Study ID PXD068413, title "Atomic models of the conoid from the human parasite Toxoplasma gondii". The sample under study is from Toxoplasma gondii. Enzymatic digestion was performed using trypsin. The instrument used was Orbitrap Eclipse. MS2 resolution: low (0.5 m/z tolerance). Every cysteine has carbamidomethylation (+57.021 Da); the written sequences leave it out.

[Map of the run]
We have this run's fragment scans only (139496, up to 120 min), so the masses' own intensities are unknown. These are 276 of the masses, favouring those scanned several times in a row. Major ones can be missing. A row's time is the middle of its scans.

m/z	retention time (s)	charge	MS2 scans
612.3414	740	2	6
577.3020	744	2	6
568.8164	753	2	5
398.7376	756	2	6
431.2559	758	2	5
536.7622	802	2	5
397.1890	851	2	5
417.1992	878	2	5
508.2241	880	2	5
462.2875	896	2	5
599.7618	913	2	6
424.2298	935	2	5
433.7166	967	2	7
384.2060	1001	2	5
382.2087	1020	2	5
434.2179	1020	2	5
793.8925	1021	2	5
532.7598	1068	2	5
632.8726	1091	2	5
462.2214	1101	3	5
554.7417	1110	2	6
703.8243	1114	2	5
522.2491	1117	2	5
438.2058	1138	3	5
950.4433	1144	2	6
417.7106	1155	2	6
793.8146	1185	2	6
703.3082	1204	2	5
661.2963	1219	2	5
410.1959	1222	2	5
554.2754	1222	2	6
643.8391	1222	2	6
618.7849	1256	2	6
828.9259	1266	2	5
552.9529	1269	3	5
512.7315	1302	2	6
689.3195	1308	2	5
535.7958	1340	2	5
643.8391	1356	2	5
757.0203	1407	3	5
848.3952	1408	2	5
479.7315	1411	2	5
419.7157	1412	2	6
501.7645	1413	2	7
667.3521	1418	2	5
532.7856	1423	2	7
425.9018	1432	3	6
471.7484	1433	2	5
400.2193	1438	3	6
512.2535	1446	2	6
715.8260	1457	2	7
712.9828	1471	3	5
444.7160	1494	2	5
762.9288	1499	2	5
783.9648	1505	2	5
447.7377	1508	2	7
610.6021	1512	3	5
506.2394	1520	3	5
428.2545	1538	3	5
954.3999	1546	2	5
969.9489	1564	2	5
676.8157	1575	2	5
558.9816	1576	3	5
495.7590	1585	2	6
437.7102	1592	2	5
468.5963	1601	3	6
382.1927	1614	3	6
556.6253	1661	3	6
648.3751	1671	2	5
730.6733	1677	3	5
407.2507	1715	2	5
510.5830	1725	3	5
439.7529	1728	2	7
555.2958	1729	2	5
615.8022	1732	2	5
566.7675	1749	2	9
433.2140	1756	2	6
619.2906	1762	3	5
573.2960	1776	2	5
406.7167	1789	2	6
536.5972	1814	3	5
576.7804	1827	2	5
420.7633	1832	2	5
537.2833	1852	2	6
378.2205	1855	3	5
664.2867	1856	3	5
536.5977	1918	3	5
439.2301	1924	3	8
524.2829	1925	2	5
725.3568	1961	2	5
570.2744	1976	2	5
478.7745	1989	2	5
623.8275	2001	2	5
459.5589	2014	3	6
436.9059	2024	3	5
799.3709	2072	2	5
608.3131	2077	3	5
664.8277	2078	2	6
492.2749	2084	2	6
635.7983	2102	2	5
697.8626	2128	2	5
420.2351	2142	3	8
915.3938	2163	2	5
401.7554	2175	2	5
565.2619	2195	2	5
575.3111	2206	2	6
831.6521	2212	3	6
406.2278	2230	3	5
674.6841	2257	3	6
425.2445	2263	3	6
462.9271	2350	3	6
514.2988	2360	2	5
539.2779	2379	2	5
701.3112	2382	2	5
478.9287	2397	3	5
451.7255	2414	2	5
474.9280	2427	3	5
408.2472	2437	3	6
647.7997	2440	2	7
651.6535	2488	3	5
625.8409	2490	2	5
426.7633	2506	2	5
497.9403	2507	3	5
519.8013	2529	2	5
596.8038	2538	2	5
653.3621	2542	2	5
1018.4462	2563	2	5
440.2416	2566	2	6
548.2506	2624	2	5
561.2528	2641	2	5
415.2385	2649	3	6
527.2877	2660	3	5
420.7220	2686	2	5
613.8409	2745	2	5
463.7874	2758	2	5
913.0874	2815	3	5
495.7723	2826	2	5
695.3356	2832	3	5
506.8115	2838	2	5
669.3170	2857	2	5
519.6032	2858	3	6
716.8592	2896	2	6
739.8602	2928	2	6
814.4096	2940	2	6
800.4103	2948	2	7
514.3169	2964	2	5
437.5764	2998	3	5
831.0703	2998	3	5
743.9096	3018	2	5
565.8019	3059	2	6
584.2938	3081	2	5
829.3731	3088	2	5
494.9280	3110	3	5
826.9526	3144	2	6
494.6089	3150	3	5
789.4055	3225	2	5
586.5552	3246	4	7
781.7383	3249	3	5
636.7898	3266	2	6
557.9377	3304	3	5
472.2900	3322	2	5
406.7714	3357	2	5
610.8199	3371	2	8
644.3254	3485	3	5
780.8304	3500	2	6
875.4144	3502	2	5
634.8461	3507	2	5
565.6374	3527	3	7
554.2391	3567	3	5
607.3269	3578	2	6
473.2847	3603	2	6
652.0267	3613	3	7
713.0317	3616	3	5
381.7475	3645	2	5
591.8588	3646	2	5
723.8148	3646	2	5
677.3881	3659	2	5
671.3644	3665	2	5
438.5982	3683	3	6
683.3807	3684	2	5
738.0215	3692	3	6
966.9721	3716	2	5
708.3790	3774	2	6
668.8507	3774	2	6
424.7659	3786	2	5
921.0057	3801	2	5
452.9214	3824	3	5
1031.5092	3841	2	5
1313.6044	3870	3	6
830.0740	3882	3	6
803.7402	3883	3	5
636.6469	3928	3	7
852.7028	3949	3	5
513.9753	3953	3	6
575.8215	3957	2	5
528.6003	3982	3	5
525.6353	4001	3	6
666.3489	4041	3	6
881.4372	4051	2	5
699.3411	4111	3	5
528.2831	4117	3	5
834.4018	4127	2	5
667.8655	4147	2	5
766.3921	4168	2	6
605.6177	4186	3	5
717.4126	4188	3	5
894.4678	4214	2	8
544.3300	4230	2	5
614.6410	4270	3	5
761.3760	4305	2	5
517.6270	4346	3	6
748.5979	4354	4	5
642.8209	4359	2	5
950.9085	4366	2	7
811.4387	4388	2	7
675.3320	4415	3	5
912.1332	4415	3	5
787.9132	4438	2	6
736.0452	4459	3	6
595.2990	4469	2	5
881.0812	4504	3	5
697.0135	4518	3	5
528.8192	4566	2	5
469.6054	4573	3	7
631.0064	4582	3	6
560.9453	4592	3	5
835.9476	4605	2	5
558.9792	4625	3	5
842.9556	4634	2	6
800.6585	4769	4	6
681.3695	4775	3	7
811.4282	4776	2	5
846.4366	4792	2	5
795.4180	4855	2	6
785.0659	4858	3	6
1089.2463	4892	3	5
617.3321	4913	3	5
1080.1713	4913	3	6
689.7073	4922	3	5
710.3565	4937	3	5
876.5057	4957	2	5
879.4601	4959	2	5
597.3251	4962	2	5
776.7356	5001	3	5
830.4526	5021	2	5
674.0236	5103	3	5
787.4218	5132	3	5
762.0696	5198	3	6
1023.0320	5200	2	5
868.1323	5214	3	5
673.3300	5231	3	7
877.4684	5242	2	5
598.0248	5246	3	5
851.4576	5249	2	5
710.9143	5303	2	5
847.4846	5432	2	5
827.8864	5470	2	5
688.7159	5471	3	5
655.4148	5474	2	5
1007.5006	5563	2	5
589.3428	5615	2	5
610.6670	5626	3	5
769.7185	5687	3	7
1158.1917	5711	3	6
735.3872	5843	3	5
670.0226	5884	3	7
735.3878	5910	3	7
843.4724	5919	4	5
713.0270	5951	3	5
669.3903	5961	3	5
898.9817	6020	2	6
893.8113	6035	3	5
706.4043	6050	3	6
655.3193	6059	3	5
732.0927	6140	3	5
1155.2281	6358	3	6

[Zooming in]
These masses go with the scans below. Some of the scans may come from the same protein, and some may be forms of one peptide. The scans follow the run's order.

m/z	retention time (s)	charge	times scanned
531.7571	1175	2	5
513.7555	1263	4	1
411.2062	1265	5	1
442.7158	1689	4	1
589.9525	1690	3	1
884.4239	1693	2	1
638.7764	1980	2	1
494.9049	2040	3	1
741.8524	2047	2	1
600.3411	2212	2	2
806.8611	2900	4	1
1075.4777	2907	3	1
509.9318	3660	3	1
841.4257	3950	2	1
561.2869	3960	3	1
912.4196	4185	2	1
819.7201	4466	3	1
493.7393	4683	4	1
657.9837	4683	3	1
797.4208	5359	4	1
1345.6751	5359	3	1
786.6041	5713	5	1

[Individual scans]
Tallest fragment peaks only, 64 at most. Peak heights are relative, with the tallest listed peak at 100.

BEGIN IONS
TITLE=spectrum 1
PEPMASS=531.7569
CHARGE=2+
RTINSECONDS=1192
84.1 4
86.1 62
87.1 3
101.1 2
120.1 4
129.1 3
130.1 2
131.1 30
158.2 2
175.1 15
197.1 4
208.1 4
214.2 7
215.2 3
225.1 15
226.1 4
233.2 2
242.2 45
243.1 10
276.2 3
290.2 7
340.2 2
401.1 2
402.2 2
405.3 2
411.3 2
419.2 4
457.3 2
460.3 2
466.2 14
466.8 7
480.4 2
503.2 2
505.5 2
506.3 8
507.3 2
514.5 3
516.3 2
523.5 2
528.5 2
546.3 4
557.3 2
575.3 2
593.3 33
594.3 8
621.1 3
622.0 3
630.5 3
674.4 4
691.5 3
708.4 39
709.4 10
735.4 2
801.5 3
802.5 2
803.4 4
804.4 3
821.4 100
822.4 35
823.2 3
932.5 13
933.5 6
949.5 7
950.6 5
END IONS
Annotated peaks: 175.1 is y1, 290.2 is y2, 419.2 is y3, 506.3 is y4, 593.3 is y5, 708.4 is y6, 821.4 is y7, 949.5 is y8, 242.2 is b2, 557.3 is b5, 158.2 is y1-NH3, 402.2 is y3-NH3, 575.3 is y5-H2O, 803.4 is y7-H2O, 932.5 is y8-NH3, 466.2 is y8-H2O 2+, 225.1 is b2-NH3, 214.2 is a2, 507.3 is y4 13C, 594.3 is y5 13C, 709.4 is y6 13C, 822.4 is y7 13C, 933.5 is y8-NH3 13C, 950.6 is y8 13C
Peptide candidates:
* LQLDSSEDR	high, 99%

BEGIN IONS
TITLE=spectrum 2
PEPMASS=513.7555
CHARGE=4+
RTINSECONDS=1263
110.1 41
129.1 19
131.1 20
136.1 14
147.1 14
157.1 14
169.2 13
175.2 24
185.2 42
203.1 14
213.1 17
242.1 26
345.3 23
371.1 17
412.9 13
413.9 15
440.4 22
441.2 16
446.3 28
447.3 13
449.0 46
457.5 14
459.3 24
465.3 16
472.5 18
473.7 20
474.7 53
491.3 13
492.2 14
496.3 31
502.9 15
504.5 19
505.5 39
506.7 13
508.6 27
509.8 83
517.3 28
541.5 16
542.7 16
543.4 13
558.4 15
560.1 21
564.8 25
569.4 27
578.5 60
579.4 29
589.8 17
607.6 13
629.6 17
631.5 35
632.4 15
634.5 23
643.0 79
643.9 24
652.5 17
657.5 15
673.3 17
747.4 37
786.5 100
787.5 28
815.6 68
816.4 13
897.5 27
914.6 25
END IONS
Annotated peaks: 175.2 is y1, 345.3 is y3, 446.3 is y4, 517.3 is y5, 631.5 is y6, 897.5 is y8, 449.0 is y8 2+, 472.5 is b7 2+, 578.5 is b9 2+, 643.0 is b10 2+, 474.7 is b11 3+, 157.1 is y1-H2O, 110.1 is H immonium, 632.4 is y6 13C
Peptide candidates:
* QREREPFPDEHNATLGR	high, 99%

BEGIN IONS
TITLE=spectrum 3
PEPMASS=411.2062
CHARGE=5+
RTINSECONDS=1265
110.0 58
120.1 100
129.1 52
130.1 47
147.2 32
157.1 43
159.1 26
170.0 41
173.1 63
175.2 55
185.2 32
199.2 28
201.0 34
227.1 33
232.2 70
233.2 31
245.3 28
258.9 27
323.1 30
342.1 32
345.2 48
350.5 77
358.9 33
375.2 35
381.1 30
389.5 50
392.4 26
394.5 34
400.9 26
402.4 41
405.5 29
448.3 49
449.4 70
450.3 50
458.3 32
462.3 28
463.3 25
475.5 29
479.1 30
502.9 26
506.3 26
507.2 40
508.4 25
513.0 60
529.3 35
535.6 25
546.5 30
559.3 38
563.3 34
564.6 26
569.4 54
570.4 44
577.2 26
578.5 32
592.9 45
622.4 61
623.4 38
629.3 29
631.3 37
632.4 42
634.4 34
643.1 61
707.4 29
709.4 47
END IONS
Same neutral mass as scan 2, in a different charge state and at about the same time. Recurring here: that scan's b9 2+, b10 2+, y1, y3, y6 and y8 2+.
Annotated peaks: 175.2 is y1, 232.2 is y2, 345.2 is y3, 631.3 is y6, 449.4 is y8 2+, 578.5 is b9 2+, 643.1 is b10 2+, 546.5 is y10-H2O 2+, 110.0 is H immonium, 120.1 is F immonium
Peptide candidates:
* QREREPFPDEHNATLGR	high, 99%

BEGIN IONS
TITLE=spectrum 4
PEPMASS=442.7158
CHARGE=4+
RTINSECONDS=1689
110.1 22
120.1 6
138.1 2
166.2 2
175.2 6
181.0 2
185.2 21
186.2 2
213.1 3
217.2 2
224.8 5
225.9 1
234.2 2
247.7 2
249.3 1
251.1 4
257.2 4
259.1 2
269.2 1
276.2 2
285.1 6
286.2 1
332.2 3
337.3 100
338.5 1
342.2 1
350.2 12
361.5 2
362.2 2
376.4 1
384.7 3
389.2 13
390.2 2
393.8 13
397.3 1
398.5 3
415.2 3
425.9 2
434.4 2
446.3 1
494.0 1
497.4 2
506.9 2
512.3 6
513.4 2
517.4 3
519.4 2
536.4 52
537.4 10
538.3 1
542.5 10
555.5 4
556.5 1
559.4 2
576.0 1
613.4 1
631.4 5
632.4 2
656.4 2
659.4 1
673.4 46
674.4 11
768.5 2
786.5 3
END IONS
Compared with scan 2, this peptide measures about 284.16 Da lighter. The peaks in common include scan 2's y1, y5 and y6.
Annotated peaks: 175.2 is y1, 517.4 is y5, 631.4 is y6, 768.5 is y7, 384.7 is y7 2+, 555.5 is y10 2+, 415.2 is b3, 512.3 is b4, 110.1 is H immonium, 120.1 is F immonium, 513.4 is b4 13C, 632.4 is y6 13C
Peptide candidates:
* EREPFPDEHNATLGR	high, 99%

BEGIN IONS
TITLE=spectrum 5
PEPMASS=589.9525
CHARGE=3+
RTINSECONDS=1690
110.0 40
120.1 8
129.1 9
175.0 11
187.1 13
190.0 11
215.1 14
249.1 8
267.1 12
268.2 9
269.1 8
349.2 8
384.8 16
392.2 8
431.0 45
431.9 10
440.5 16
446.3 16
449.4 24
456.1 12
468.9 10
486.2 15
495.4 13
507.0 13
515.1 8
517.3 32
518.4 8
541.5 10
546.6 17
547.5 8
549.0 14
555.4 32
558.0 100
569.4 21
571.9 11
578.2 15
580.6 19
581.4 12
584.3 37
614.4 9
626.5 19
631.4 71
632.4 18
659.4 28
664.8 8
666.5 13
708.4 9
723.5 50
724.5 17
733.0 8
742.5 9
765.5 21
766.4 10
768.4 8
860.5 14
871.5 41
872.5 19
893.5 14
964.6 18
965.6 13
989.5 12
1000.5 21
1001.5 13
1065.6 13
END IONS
Same neutral mass as scan 4, at another charge and at about the same time. Recurring here: scan 4's y1, y5, y6, y7, y7 2+ and y10 2+.
Annotated peaks: 175.0 is y1, 446.3 is y4, 517.3 is y5, 631.4 is y6, 768.4 is y7, 384.8 is y7 2+, 449.4 is y8 2+, 507.0 is y9 2+, 555.4 is y10 2+, 659.4 is b5, 871.5 is b7, 1000.5 is b8, 569.4 is b9 2+, 626.5 is b10 2+, 215.1 is y2-NH3, 614.4 is y6-NH3, 584.3 is prec-H2O 3+, 110.0 is H immonium, 120.1 is F immonium, 518.4 is y5 13C, 632.4 is y6 13C, 872.5 is b7 13C, 1001.5 is b8 13C
Peptide candidates:
* EREPFPDEHNATLGR	high, 99%

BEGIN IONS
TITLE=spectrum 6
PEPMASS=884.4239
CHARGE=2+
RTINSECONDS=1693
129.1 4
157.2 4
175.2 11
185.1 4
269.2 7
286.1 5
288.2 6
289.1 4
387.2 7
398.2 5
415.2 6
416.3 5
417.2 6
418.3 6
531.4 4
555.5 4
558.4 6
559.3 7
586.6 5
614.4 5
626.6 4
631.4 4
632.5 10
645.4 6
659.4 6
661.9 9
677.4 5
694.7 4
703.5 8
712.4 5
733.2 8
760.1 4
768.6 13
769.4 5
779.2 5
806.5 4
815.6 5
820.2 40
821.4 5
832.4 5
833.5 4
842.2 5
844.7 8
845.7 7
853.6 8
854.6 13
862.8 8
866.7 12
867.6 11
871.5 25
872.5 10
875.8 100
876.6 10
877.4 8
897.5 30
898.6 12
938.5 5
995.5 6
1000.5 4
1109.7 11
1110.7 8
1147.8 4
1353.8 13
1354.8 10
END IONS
Same neutral mass as scan 4, in a different charge state and at about the same time. Recurring here: that scan's b3, y1, y7 and y10 2+.
Annotated peaks: 175.2 is y1, 768.6 is y7, 897.5 is y8, 1109.7 is y10, 555.5 is y10 2+, 1353.8 is y12, 677.4 is y12 2+, 820.2 is y14 2+, 286.1 is b2, 415.2 is b3, 659.4 is b5, 871.5 is b7, 1000.5 is b8, 661.9 is b11 2+, 157.2 is y1-H2O, 614.4 is y6-NH3, 995.5 is y9-NH3, 733.2 is y13-H2O 2+, 269.2 is b2-NH3, 398.2 is b3-NH3, 853.6 is b7-H2O, 854.6 is b7-NH3, 387.2 is a3, 875.8 is prec-H2O 2+, 769.4 is y7 13C, 872.5 is b7 13C, 898.6 is y8 13C, 1110.7 is y10 13C, 1354.8 is y12 13C
Peptide candidates:
* EREPFPDEHNATLGR	high, 99%

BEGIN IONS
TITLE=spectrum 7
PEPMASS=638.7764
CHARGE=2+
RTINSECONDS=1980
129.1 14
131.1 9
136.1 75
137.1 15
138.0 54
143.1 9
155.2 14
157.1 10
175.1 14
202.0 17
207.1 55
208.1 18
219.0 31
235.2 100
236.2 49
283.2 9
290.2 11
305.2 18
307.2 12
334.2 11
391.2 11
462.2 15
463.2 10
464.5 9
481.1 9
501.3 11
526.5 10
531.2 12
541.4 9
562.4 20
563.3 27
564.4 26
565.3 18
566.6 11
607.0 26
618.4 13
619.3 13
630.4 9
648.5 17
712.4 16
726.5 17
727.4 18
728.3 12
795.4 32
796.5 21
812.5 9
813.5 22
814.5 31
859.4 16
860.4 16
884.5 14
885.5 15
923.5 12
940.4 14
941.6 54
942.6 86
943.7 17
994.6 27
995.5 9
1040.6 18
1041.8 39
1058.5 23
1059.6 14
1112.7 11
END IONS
Annotated peaks: 175.1 is y1, 859.4 is y6, 1058.5 is y8, 219.0 is b2, 290.2 is b3, 157.1 is y1-H2O, 565.3 is y4 or b5, 712.4 is y5 or b6, 1059.6 is y8 13C
Peptide candidates:
* AM(ox)AQFFDM(ox)QR	fairly high, 90%

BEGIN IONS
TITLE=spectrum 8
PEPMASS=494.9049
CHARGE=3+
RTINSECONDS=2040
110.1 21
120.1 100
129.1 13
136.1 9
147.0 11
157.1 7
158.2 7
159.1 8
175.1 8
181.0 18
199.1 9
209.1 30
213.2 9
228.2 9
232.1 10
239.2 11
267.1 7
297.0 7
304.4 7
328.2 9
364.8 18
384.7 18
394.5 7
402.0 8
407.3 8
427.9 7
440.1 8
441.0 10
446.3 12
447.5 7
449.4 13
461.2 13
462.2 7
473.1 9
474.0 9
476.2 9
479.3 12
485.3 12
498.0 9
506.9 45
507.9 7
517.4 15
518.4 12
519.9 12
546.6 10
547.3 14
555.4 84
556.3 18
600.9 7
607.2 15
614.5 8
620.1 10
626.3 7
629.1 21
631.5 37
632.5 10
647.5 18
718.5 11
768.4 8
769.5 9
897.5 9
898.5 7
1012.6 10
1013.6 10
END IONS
Relative to scan 6, the neutral mass is about 285.14 Da lighter. Recurring here: that scan's y1, y7, y8 and y10 2+.
Annotated peaks: 175.1 is y1, 232.1 is y2, 446.3 is y4, 517.4 is y5, 631.5 is y6, 768.4 is y7, 384.7 is y7 2+, 897.5 is y8, 449.4 is y8 2+, 1012.6 is y9, 506.9 is y9 2+, 555.4 is y10 2+, 629.1 is y11 2+, 626.3 is b11 2+, 157.1 is y1-H2O, 158.2 is y1-NH3, 328.2 is y3-NH3, 209.1 is b2-H2O, 199.1 is a2, 110.1 is H immonium, 120.1 is F immonium, 632.5 is y6 13C
Peptide candidates:
* EPFPDEHNATLGR	high, 99%

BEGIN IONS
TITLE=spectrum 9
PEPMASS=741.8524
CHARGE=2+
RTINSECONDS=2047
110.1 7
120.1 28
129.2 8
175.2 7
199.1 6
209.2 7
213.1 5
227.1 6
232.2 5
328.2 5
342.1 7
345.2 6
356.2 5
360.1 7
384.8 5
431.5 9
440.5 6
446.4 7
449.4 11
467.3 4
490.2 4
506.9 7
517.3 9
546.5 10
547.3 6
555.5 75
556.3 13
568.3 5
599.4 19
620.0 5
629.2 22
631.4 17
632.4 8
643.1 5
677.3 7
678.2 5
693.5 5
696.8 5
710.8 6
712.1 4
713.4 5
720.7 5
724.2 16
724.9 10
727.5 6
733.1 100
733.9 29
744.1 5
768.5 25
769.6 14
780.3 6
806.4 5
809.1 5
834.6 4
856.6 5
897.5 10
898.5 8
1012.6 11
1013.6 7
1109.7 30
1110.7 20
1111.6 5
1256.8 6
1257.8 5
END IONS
The same neutral mass as scan 8, at another charge and at about the same time. The peaks in common include scan 8's y7, y7 2+, y8, y8 2+, y9, y9 2+, y10 2+ and y11 2+.
Annotated peaks: 175.2 is y1, 232.2 is y2, 345.2 is y3, 446.4 is y4, 517.3 is y5, 631.4 is y6, 768.5 is y7, 384.8 is y7 2+, 897.5 is y8, 449.4 is y8 2+, 1012.6 is y9, 506.9 is y9 2+, 1109.7 is y10, 555.5 is y10 2+, 1256.8 is y11, 629.2 is y11 2+, 227.1 is b2, 328.2 is y3-NH3, 546.5 is y10-H2O 2+, 209.2 is b2-H2O, 356.2 is b3-H2O, 568.3 is b5-H2O, 199.1 is a2, 733.1 is prec-H2O 2+, 110.1 is H immonium, 120.1 is F immonium, 632.4 is y6 13C, 769.6 is y7 13C, 1013.6 is y9 13C, 1110.7 is y10 13C, 1257.8 is y11 13C
Peptide candidates:
* EPFPDEHNATLGR	high, 99%

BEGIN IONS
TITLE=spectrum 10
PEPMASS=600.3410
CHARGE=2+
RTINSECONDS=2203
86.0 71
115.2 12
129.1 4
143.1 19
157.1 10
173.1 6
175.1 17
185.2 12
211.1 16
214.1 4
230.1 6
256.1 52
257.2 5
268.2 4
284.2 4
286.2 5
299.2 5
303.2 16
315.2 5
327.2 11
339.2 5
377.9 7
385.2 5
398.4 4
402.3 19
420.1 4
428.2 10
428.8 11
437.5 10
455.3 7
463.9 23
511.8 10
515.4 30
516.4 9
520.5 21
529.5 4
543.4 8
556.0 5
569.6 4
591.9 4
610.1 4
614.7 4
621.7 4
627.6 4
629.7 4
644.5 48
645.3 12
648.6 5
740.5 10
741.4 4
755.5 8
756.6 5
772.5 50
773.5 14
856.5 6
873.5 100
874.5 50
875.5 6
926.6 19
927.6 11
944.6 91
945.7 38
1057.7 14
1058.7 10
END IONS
Annotated peaks: 175.1 is y1, 303.2 is y2, 402.3 is y3, 515.4 is y4, 644.5 is y5, 772.5 is y6, 873.5 is y7, 437.5 is y7 2+, 944.6 is y8, 1057.7 is y9, 529.5 is y9 2+, 143.1 is b2, 256.1 is b3, 327.2 is b4, 157.1 is y1-H2O, 286.2 is y2-NH3, 385.2 is y3-NH3, 755.5 is y6-NH3, 856.5 is y7-NH3, 926.6 is y8-H2O, 463.9 is y8-H2O 2+, 520.5 is y9-H2O 2+, 115.2 is a2, 299.2 is a4, 86.0 is L/I immonium, 516.4 is y4 13C, 645.3 is y5 13C, 756.6 is y6-NH3 13C, 773.5 is y6 13C, 874.5 is y7 13C, 945.7 is y8 13C, 1058.7 is y9 13C
Peptide candidates:
* AALATQELVQR	high, 99%

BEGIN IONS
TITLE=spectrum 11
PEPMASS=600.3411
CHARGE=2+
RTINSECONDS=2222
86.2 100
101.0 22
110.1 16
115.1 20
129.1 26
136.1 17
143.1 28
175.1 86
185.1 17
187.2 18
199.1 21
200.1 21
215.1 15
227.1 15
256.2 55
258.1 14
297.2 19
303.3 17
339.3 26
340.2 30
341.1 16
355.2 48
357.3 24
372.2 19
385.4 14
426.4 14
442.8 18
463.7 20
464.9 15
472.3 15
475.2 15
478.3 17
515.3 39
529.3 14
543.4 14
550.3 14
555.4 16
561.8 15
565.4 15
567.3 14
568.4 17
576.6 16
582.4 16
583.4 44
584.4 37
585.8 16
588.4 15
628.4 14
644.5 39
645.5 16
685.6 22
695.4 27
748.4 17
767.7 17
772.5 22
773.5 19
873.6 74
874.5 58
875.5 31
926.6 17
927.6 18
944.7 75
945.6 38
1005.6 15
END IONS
The same precursor as scan 10 and at about the same time. Recurring here: that scan's b3, y1, y2, y4, y5, y6, y7 and y8.
Annotated peaks: 175.1 is y1, 303.3 is y2, 515.3 is y4, 644.5 is y5, 772.5 is y6, 873.6 is y7, 944.7 is y8, 143.1 is b2, 256.2 is b3, 926.6 is y8-H2O, 927.6 is y8-NH3, 115.1 is a2, 86.2 is L/I immonium, 645.5 is y5 13C, 945.6 is y8 13C
Peptide candidates:
* AALATQELVQR	high, 99%

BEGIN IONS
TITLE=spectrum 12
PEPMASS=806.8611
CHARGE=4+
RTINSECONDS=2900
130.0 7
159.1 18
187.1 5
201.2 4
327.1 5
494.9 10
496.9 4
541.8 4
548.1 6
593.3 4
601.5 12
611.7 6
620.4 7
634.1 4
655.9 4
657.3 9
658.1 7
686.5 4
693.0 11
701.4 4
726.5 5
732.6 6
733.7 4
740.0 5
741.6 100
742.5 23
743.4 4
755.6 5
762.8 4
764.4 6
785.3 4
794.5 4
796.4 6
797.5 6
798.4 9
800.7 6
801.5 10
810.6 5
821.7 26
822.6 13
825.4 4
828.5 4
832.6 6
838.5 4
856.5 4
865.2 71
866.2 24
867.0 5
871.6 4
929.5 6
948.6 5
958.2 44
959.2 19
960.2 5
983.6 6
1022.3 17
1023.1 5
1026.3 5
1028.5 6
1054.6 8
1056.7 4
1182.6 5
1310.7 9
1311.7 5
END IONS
Annotated peaks: 871.6 is y9, 593.3 is y12 2+, 693.0 is y15 2+, 741.6 is y16 2+, 494.9 is y16 3+, 821.7 is y17 2+, 865.2 is y18 2+, 958.2 is y19 2+, 1022.3 is y21 2+, 201.2 is b2, 825.4 is b7, 1054.6 is b10, 1182.6 is b11, 1310.7 is b13, 655.9 is b13 2+, 159.1 is W immonium, 1311.7 is b13 13C
Peptide candidates:
* EAGEDHWSAAQGAWSCPAGAASRPESASAGPR	fairly high, 90%

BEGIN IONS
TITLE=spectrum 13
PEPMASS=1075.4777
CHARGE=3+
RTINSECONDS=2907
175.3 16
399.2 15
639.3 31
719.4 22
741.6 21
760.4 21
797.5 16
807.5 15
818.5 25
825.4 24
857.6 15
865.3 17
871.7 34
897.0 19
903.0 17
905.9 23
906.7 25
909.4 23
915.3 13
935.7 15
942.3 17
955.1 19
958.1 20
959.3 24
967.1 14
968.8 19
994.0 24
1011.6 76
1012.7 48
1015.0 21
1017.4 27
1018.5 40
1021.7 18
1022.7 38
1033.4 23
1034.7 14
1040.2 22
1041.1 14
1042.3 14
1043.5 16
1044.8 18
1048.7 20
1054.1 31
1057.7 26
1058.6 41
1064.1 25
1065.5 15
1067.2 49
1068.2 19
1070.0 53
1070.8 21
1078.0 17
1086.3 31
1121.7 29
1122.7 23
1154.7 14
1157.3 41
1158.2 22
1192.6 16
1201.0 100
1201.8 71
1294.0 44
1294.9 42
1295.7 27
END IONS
Same neutral mass as scan 12, in a different charge state and at about the same time. Shared peaks include scan 12's b7, y9, y16 2+, y18 2+ and y19 2+.
Annotated peaks: 175.3 is y1, 871.7 is y9, 741.6 is y16 2+, 865.3 is y18 2+, 958.1 is y19 2+, 1086.3 is y22 2+, 1121.7 is y23 2+, 1157.3 is y24 2+, 1201.0 is y25 2+, 1294.0 is y26 2+, 639.3 is b6, 825.4 is b7, 807.5 is b7-H2O
Peptide candidates:
* EAGEDHWSAAQGAWSCPAGAASRPESASAGPR	fairly high, 90%

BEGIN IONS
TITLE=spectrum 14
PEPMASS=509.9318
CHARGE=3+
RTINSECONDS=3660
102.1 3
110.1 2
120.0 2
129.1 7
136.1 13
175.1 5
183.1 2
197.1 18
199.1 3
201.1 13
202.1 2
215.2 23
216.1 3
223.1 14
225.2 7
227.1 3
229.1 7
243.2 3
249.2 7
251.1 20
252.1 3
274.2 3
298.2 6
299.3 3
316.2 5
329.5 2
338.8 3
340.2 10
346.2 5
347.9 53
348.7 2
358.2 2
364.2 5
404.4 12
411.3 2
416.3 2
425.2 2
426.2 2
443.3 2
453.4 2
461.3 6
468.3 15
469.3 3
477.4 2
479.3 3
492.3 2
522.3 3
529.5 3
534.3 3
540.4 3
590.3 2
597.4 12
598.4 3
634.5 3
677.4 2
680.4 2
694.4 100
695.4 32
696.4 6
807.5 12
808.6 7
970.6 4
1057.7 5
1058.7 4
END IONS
Annotated peaks: 175.1 is y1, 274.2 is y2, 411.3 is y3, 468.3 is y4, 597.4 is y5, 694.4 is y6, 347.9 is y6 2+, 807.5 is y7, 404.4 is y7 2+, 970.6 is y8, 1057.7 is y9, 529.5 is y9 2+, 243.2 is b2, 358.2 is b3, 338.8 is y6-H2O 2+, 225.2 is b2-H2O, 340.2 is b3-H2O, 540.4 is b5-H2O, 102.1 is a1, 215.2 is a2, 136.1 is Y immonium, 469.3 is y4 13C, 598.4 is y5 13C, 695.4 is y6 13C, 808.6 is y7 13C, 1058.7 is y9 13C
Peptide candidates:
* EIDLSYLPEGHVR	high, 99%

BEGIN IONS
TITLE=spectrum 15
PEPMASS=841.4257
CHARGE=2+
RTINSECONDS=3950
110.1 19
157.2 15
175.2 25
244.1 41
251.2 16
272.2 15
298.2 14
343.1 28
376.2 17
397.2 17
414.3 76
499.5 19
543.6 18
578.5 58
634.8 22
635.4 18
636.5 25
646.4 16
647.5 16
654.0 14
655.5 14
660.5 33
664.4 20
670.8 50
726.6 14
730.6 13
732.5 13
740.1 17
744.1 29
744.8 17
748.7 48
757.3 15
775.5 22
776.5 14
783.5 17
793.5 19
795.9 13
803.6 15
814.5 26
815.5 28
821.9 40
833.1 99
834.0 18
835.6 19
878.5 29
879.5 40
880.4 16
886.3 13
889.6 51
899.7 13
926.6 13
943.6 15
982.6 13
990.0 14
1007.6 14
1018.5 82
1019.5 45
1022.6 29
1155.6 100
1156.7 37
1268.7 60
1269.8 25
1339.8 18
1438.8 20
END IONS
Annotated peaks: 175.2 is y1, 660.5 is y6, 775.5 is y7, 889.6 is y8, 1018.5 is y9, 1155.6 is y10, 578.5 is y10 2+, 1268.7 is y11, 1339.8 is y12, 670.8 is y12 2+, 1438.8 is y13, 748.7 is y14 2+, 244.1 is b2, 343.1 is b3, 664.4 is b6, 793.5 is b7, 1022.6 is b9, 157.2 is y1-H2O, 646.4 is b6-H2O, 499.5 is a5, 636.5 is a6, 414.3 is y4 or b4, 110.1 is H immonium, 776.5 is y7 13C, 1019.5 is y9 13C, 1156.7 is y10 13C, 1269.8 is y11 13C
Peptide candidates:
* WGVALHENDFVPAAR	high, 99%

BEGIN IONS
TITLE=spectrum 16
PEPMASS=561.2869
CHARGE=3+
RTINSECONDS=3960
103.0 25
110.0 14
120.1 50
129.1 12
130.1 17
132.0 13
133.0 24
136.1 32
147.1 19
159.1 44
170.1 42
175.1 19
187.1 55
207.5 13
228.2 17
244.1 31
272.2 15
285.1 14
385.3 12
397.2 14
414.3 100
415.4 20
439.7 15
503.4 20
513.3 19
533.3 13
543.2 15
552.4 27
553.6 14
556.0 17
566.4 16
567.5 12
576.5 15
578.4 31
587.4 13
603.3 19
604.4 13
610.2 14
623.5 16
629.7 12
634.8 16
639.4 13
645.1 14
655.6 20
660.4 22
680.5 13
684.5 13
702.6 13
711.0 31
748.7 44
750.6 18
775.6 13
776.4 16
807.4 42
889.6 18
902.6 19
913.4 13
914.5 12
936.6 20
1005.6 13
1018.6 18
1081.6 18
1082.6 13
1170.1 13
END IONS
The same neutral mass as scan 15, in a different charge state and at about the same time. Recurring here: scan 15's b2, y1, y6, y8, y9, y10 2+ and y14 2+.
Annotated peaks: 175.1 is y1, 513.3 is y5, 660.4 is y6, 889.6 is y8, 1018.6 is y9, 578.4 is y10 2+, 748.7 is y14 2+, 244.1 is b2, 228.2 is y2-H2O, 576.5 is b10-H2O 2+, 414.3 is y4 or b4, 634.8 is y11 2+ or b11 2+, 110.0 is H immonium, 120.1 is F immonium, 159.1 is W immonium
Peptide candidates:
* WGVALHENDFVPAAR	high, 99%

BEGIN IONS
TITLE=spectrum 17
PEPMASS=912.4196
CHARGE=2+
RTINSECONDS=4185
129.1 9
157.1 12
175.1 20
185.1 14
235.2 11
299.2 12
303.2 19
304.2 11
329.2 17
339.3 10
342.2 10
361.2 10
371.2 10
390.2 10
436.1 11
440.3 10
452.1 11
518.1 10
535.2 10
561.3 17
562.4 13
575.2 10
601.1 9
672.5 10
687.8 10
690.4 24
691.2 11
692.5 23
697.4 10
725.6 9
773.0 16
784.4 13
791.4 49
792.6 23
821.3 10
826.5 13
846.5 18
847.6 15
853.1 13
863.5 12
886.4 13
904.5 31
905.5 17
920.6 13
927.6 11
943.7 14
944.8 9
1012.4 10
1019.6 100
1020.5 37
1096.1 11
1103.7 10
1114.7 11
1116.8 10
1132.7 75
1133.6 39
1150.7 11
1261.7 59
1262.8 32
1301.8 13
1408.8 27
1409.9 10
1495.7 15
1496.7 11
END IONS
Annotated peaks: 175.1 is y1, 303.2 is y2, 561.3 is y4, 690.4 is y5, 791.4 is y6, 904.5 is y7, 1019.6 is y8, 1132.7 is y9, 1261.7 is y10, 1408.8 is y11, 1495.7 is y12, 157.1 is b2, 329.2 is b4, 692.5 is b7, 920.6 is b9, 886.4 is y7-H2O, 1114.7 is y9-H2O, 129.1 is a2, 535.2 is a6, 691.2 is y5 13C, 905.5 is y7 13C, 1020.5 is y8 13C, 1133.6 is y9 13C, 1262.8 is y10 13C, 1409.9 is y11 13C, 1496.7 is y12 13C
Peptide candidates:
* VGGDSFELDLTEEEQR	high, 99%

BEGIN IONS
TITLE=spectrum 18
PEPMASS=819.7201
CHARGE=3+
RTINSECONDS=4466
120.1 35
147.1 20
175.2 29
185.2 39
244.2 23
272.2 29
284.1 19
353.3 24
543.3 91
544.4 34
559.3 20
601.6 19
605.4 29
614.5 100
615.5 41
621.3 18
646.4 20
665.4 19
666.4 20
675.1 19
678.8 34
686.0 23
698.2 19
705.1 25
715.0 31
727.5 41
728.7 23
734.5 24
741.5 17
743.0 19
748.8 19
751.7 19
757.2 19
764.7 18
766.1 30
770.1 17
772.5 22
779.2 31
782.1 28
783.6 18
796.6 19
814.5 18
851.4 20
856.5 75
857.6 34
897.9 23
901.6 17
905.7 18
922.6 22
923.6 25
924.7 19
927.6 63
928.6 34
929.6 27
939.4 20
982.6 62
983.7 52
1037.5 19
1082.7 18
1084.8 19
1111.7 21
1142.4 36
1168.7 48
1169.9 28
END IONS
Annotated peaks: 543.3 is y5, 614.5 is y6, 727.5 is y7, 856.5 is y8, 927.6 is y9, 766.1 is b15 2+, 147.1 is a2, 244.2 is a3, 175.2 is y1 or b2, 272.2 is y2 or b3, 922.6 is y17 2+ or b18 2+, 1142.4 is y22 2+ or b23 2+, 120.1 is F immonium, 544.4 is y5 13C, 615.5 is y6 13C, 728.7 is y7 13C, 857.6 is y8 13C, 928.6 is y9 13C
Peptide candidates:
* SSPLAGTHAGDCDNFAELAGLTPR	fairly high, 90%

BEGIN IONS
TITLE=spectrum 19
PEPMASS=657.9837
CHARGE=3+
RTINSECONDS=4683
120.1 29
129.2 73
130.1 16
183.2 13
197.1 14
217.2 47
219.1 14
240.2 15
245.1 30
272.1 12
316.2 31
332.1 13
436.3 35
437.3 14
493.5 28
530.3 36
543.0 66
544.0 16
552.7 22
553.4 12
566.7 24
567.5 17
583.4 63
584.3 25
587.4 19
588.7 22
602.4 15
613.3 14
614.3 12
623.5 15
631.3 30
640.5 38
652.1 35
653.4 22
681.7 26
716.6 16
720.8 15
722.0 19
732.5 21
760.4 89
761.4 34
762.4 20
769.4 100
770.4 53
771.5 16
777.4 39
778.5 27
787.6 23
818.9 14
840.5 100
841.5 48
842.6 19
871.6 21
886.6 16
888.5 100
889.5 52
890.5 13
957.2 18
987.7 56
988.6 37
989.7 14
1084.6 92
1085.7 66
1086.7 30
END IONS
Annotated peaks: 436.3 is y4, 583.4 is y5, 769.4 is y6, 840.5 is y7, 987.7 is y8, 1084.6 is y9, 543.0 is y9 2+, 722.0 is y12 2+, 530.3 is b4, 631.3 is b5, 316.2 is b5 2+, 760.4 is b6, 888.5 is b7, 493.5 is b8 2+, 602.4 is b10 2+, 613.3 is b5-H2O, 129.2 is a1, 652.1 is prec-H2O 3+, 120.1 is F immonium, 437.3 is y4 13C, 584.3 is y5 13C, 761.4 is b6 13C, 770.4 is y6 13C, 841.5 is y7 13C, 889.5 is b7 13C, 988.6 is y8 13C, 1085.7 is y9 13C
Peptide candidates:
* RDEETEKPFAWFFGGR	high, 99%

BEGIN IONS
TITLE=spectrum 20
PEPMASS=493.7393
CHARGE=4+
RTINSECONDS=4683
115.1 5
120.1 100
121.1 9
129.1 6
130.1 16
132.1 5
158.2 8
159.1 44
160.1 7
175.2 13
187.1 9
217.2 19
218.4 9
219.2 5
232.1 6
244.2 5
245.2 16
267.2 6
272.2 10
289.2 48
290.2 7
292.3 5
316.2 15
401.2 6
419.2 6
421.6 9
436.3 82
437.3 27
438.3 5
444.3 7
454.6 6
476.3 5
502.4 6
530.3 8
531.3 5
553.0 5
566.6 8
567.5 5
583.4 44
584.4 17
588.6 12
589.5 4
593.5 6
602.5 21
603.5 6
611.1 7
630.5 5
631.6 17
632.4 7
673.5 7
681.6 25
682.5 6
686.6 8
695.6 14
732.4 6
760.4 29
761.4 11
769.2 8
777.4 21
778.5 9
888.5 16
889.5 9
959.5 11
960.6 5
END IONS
The same neutral mass as scan 19, at another charge and at about the same time. Recurring here: that scan's b4, b5 2+, b6, b7, b10 2+, y4 and y5.
Annotated peaks: 175.2 is y1, 232.1 is y2, 289.2 is y3, 436.3 is y4, 583.4 is y5, 292.3 is y5 2+, 272.2 is b2, 401.2 is b3, 530.3 is b4, 316.2 is b5 2+, 760.4 is b6, 888.5 is b7, 602.5 is b10 2+, 695.6 is b11 2+, 158.2 is y1-NH3, 419.2 is y4-NH3, 777.4 is y13-H2O 2+, 686.6 is b11-H2O 2+, 129.1 is a1, 244.2 is a2, 120.1 is F immonium, 159.1 is W immonium, 437.3 is y4 13C, 584.4 is y5 13C, 761.4 is b6 13C, 889.5 is b7 13C
Peptide candidates:
* RDEETEKPFAWFFGGR	high, 99%

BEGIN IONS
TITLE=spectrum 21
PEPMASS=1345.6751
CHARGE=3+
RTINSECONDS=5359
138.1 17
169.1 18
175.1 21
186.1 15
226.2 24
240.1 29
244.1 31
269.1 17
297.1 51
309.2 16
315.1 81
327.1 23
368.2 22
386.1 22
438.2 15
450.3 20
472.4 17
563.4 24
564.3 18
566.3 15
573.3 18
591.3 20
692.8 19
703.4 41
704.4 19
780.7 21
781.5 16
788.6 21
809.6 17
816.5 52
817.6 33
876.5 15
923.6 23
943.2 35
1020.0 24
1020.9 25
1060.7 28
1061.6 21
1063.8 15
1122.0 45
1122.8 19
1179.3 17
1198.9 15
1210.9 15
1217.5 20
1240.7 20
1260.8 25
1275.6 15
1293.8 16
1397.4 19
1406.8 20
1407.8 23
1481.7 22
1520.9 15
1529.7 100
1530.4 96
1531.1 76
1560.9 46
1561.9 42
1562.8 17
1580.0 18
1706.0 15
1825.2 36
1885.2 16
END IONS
Annotated peaks: 175.1 is y1, 450.3 is y3, 563.4 is y4, 809.6 is y6, 923.6 is y7, 1060.7 is y8, 1260.8 is y10, 1560.9 is y14, 1122.0 is y20 2+, 1397.4 is y25 2+, 1481.7 is y27 2+, 1529.7 is y28 2+, 1825.2 is y34 2+, 1240.7 is y35 3+, 244.1 is b2, 315.1 is b3, 386.1 is b4, 1520.9 is y28-H2O 2+, 226.2 is b2-H2O, 297.1 is b3-H2O, 368.2 is b4-H2O, 1061.6 is y8 13C, 1561.9 is y14 13C
Peptide candidates:
* ENAAPAASYTPPAAQTHIPFN(deam)PLIGGGEAEHNFVIFQR isolated at M+1	very low, 35%
* ENAAPAASYTPPAAQTHIPFNPLIGGGEAEHNFVIFQR isolated at M+2	very low, 35%
* ENAAPAASYTPPAAQTHIPFNPLIGGGEAEHN(deam)FVIFQR isolated at M+1	very low, 15%
A deamidated peptide is hard to tell from a heavier isotope of the unmodified one.

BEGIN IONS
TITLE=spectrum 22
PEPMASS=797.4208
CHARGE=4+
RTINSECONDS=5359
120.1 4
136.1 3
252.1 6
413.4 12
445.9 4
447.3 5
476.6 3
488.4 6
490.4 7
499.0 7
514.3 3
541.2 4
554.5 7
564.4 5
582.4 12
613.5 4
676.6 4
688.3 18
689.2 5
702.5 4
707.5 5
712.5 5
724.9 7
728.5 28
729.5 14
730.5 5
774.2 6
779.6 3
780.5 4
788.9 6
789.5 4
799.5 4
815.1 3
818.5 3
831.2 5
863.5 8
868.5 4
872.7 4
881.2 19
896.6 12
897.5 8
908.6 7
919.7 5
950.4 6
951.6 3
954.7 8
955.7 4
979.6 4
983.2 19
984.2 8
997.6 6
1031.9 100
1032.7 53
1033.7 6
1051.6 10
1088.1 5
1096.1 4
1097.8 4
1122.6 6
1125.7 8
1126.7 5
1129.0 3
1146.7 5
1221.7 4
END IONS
Annotated peaks: 488.4 is y4, 702.5 is y6, 881.2 is y15 2+, 954.7 is y16 2+, 983.2 is y17 2+, 1031.9 is y18 2+, 688.3 is y18 3+, 514.3 is b4, 613.5 is b5, 728.5 is b6, 413.4 is b7 2+, 896.6 is b8, 997.6 is b9, 1125.7 is b10, 799.5 is y7-H2O, 979.6 is b9-H2O, 120.1 is F immonium, 136.1 is Y immonium, 729.5 is b6 13C, 897.5 is b8 13C, 1126.7 is b10 13C
Peptide candidates:
* RPLFVDPATQPGFTLYRPEALDVDEALR	high, 99%

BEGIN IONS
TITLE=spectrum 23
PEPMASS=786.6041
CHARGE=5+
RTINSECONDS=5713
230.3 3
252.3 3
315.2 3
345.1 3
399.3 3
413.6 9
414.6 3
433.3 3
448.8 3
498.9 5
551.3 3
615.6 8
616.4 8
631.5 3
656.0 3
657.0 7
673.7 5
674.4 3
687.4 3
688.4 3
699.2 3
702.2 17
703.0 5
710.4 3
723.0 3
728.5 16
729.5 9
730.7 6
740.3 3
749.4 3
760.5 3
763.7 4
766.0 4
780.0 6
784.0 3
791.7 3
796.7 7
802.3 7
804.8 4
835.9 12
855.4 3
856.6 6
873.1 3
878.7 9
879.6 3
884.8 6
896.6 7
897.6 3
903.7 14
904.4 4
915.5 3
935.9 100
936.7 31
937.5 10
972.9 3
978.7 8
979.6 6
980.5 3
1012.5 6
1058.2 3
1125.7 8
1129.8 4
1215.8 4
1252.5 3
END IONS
Compared with scan 22, this peptide measures about 742.33 Da heavier. The peaks in common include scan 22's b6, b7 2+, b8 and b10. Shifted by that mass, divided by the ion's charge: that scan's y18 3+ to 935.9 (y25 3+ here).
Annotated peaks: 935.9 is y25 3+, 728.5 is b6, 413.6 is b7 2+, 896.6 is b8, 1125.7 is b10, 878.7 is b8-H2O or y23-NH3 3+, 729.5 is b6 13C, 897.6 is b8 13C
Peptide candidates:
* RPLFVDPATQPGFTLYRPEALDVDEALREAEEAGR	fairly high, 90%

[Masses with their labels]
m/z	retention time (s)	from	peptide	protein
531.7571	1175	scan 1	LQLDSSEDR	Myosin light chain 3, related protein (S8EP93)
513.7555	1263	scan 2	QREREPFPDEHNATLGR	Myosin light chain 3, related protein (S8EP93)
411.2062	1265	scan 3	QREREPFPDEHNATLGR	Myosin light chain 3, related protein (S8EP93)
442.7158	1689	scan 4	EREPFPDEHNATLGR	Myosin light chain 3, related protein (S8EP93)
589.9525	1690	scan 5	EREPFPDEHNATLGR	Myosin light chain 3, related protein (S8EP93)
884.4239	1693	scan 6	EREPFPDEHNATLGR	Myosin light chain 3, related protein (S8EP93)
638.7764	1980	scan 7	AM(ox)AQFFDM(ox)QR	Myosin light chain 3, related protein (S8EP93)
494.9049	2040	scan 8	EPFPDEHNATLGR	Myosin light chain 3, related protein (S8EP93)
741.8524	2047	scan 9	EPFPDEHNATLGR	Myosin light chain 3, related protein (S8EP93)
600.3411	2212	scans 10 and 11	AALATQELVQR	Myosin light chain 3, related protein (S8EP93)
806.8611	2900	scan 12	EAGEDHWSAAQGAWSCPAGAASRPESASAGPR	Myosin light chain 3, related protein (S8EP93)
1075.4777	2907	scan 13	EAGEDHWSAAQGAWSCPAGAASRPESASAGPR	Myosin light chain 3, related protein (S8EP93)
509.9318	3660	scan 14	EIDLSYLPEGHVR	Myosin light chain 3, related protein (S8EP93)
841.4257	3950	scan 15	WGVALHENDFVPAAR	Myosin light chain 3, related protein (S8EP93)
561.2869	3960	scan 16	WGVALHENDFVPAAR	Myosin light chain 3, related protein (S8EP93)
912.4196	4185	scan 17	VGGDSFELDLTEEEQR	Myosin light chain 3, related protein (S8EP93)
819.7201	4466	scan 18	SSPLAGTHAGDCDNFAELAGLTPR	Myosin light chain 3, related protein (S8EP93)
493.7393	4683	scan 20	RDEETEKPFAWFFGGR	Myosin light chain 3, related protein (S8EP93)
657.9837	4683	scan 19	RDEETEKPFAWFFGGR	Myosin light chain 3, related protein (S8EP93)
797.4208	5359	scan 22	RPLFVDPATQPGFTLYRPEALDVDEALR	Myosin light chain 3, related protein (S8EP93)
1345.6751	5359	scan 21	ENAAPAASYTPPAAQTHIPFN(deam)PLIGGGEAEHNFVIFQR isolated at M+1 (uncertain)	Myosin light chain 3, related protein (S8EP93)
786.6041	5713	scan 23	RPLFVDPATQPGFTLYRPEALDVDEALREAEEAGR	Myosin light chain 3, related protein (S8EP93)

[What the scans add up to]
- Scans 1, 2, 3, 4, 5, 6, 7, 8, 9, 10, 11, 12, 13, 14, 15, 16, 17, 18, 19, 20, 21, 22 and 23: 15 peptides of Myosin light chain 3, related protein (TGME49_250840, S8EP93). These scans cover residues 43-89, 100-110, 116-144, 150-166, 177-191, 216-239, 253-284, 288-322, 325-340 and 363-372 of its 885 residues.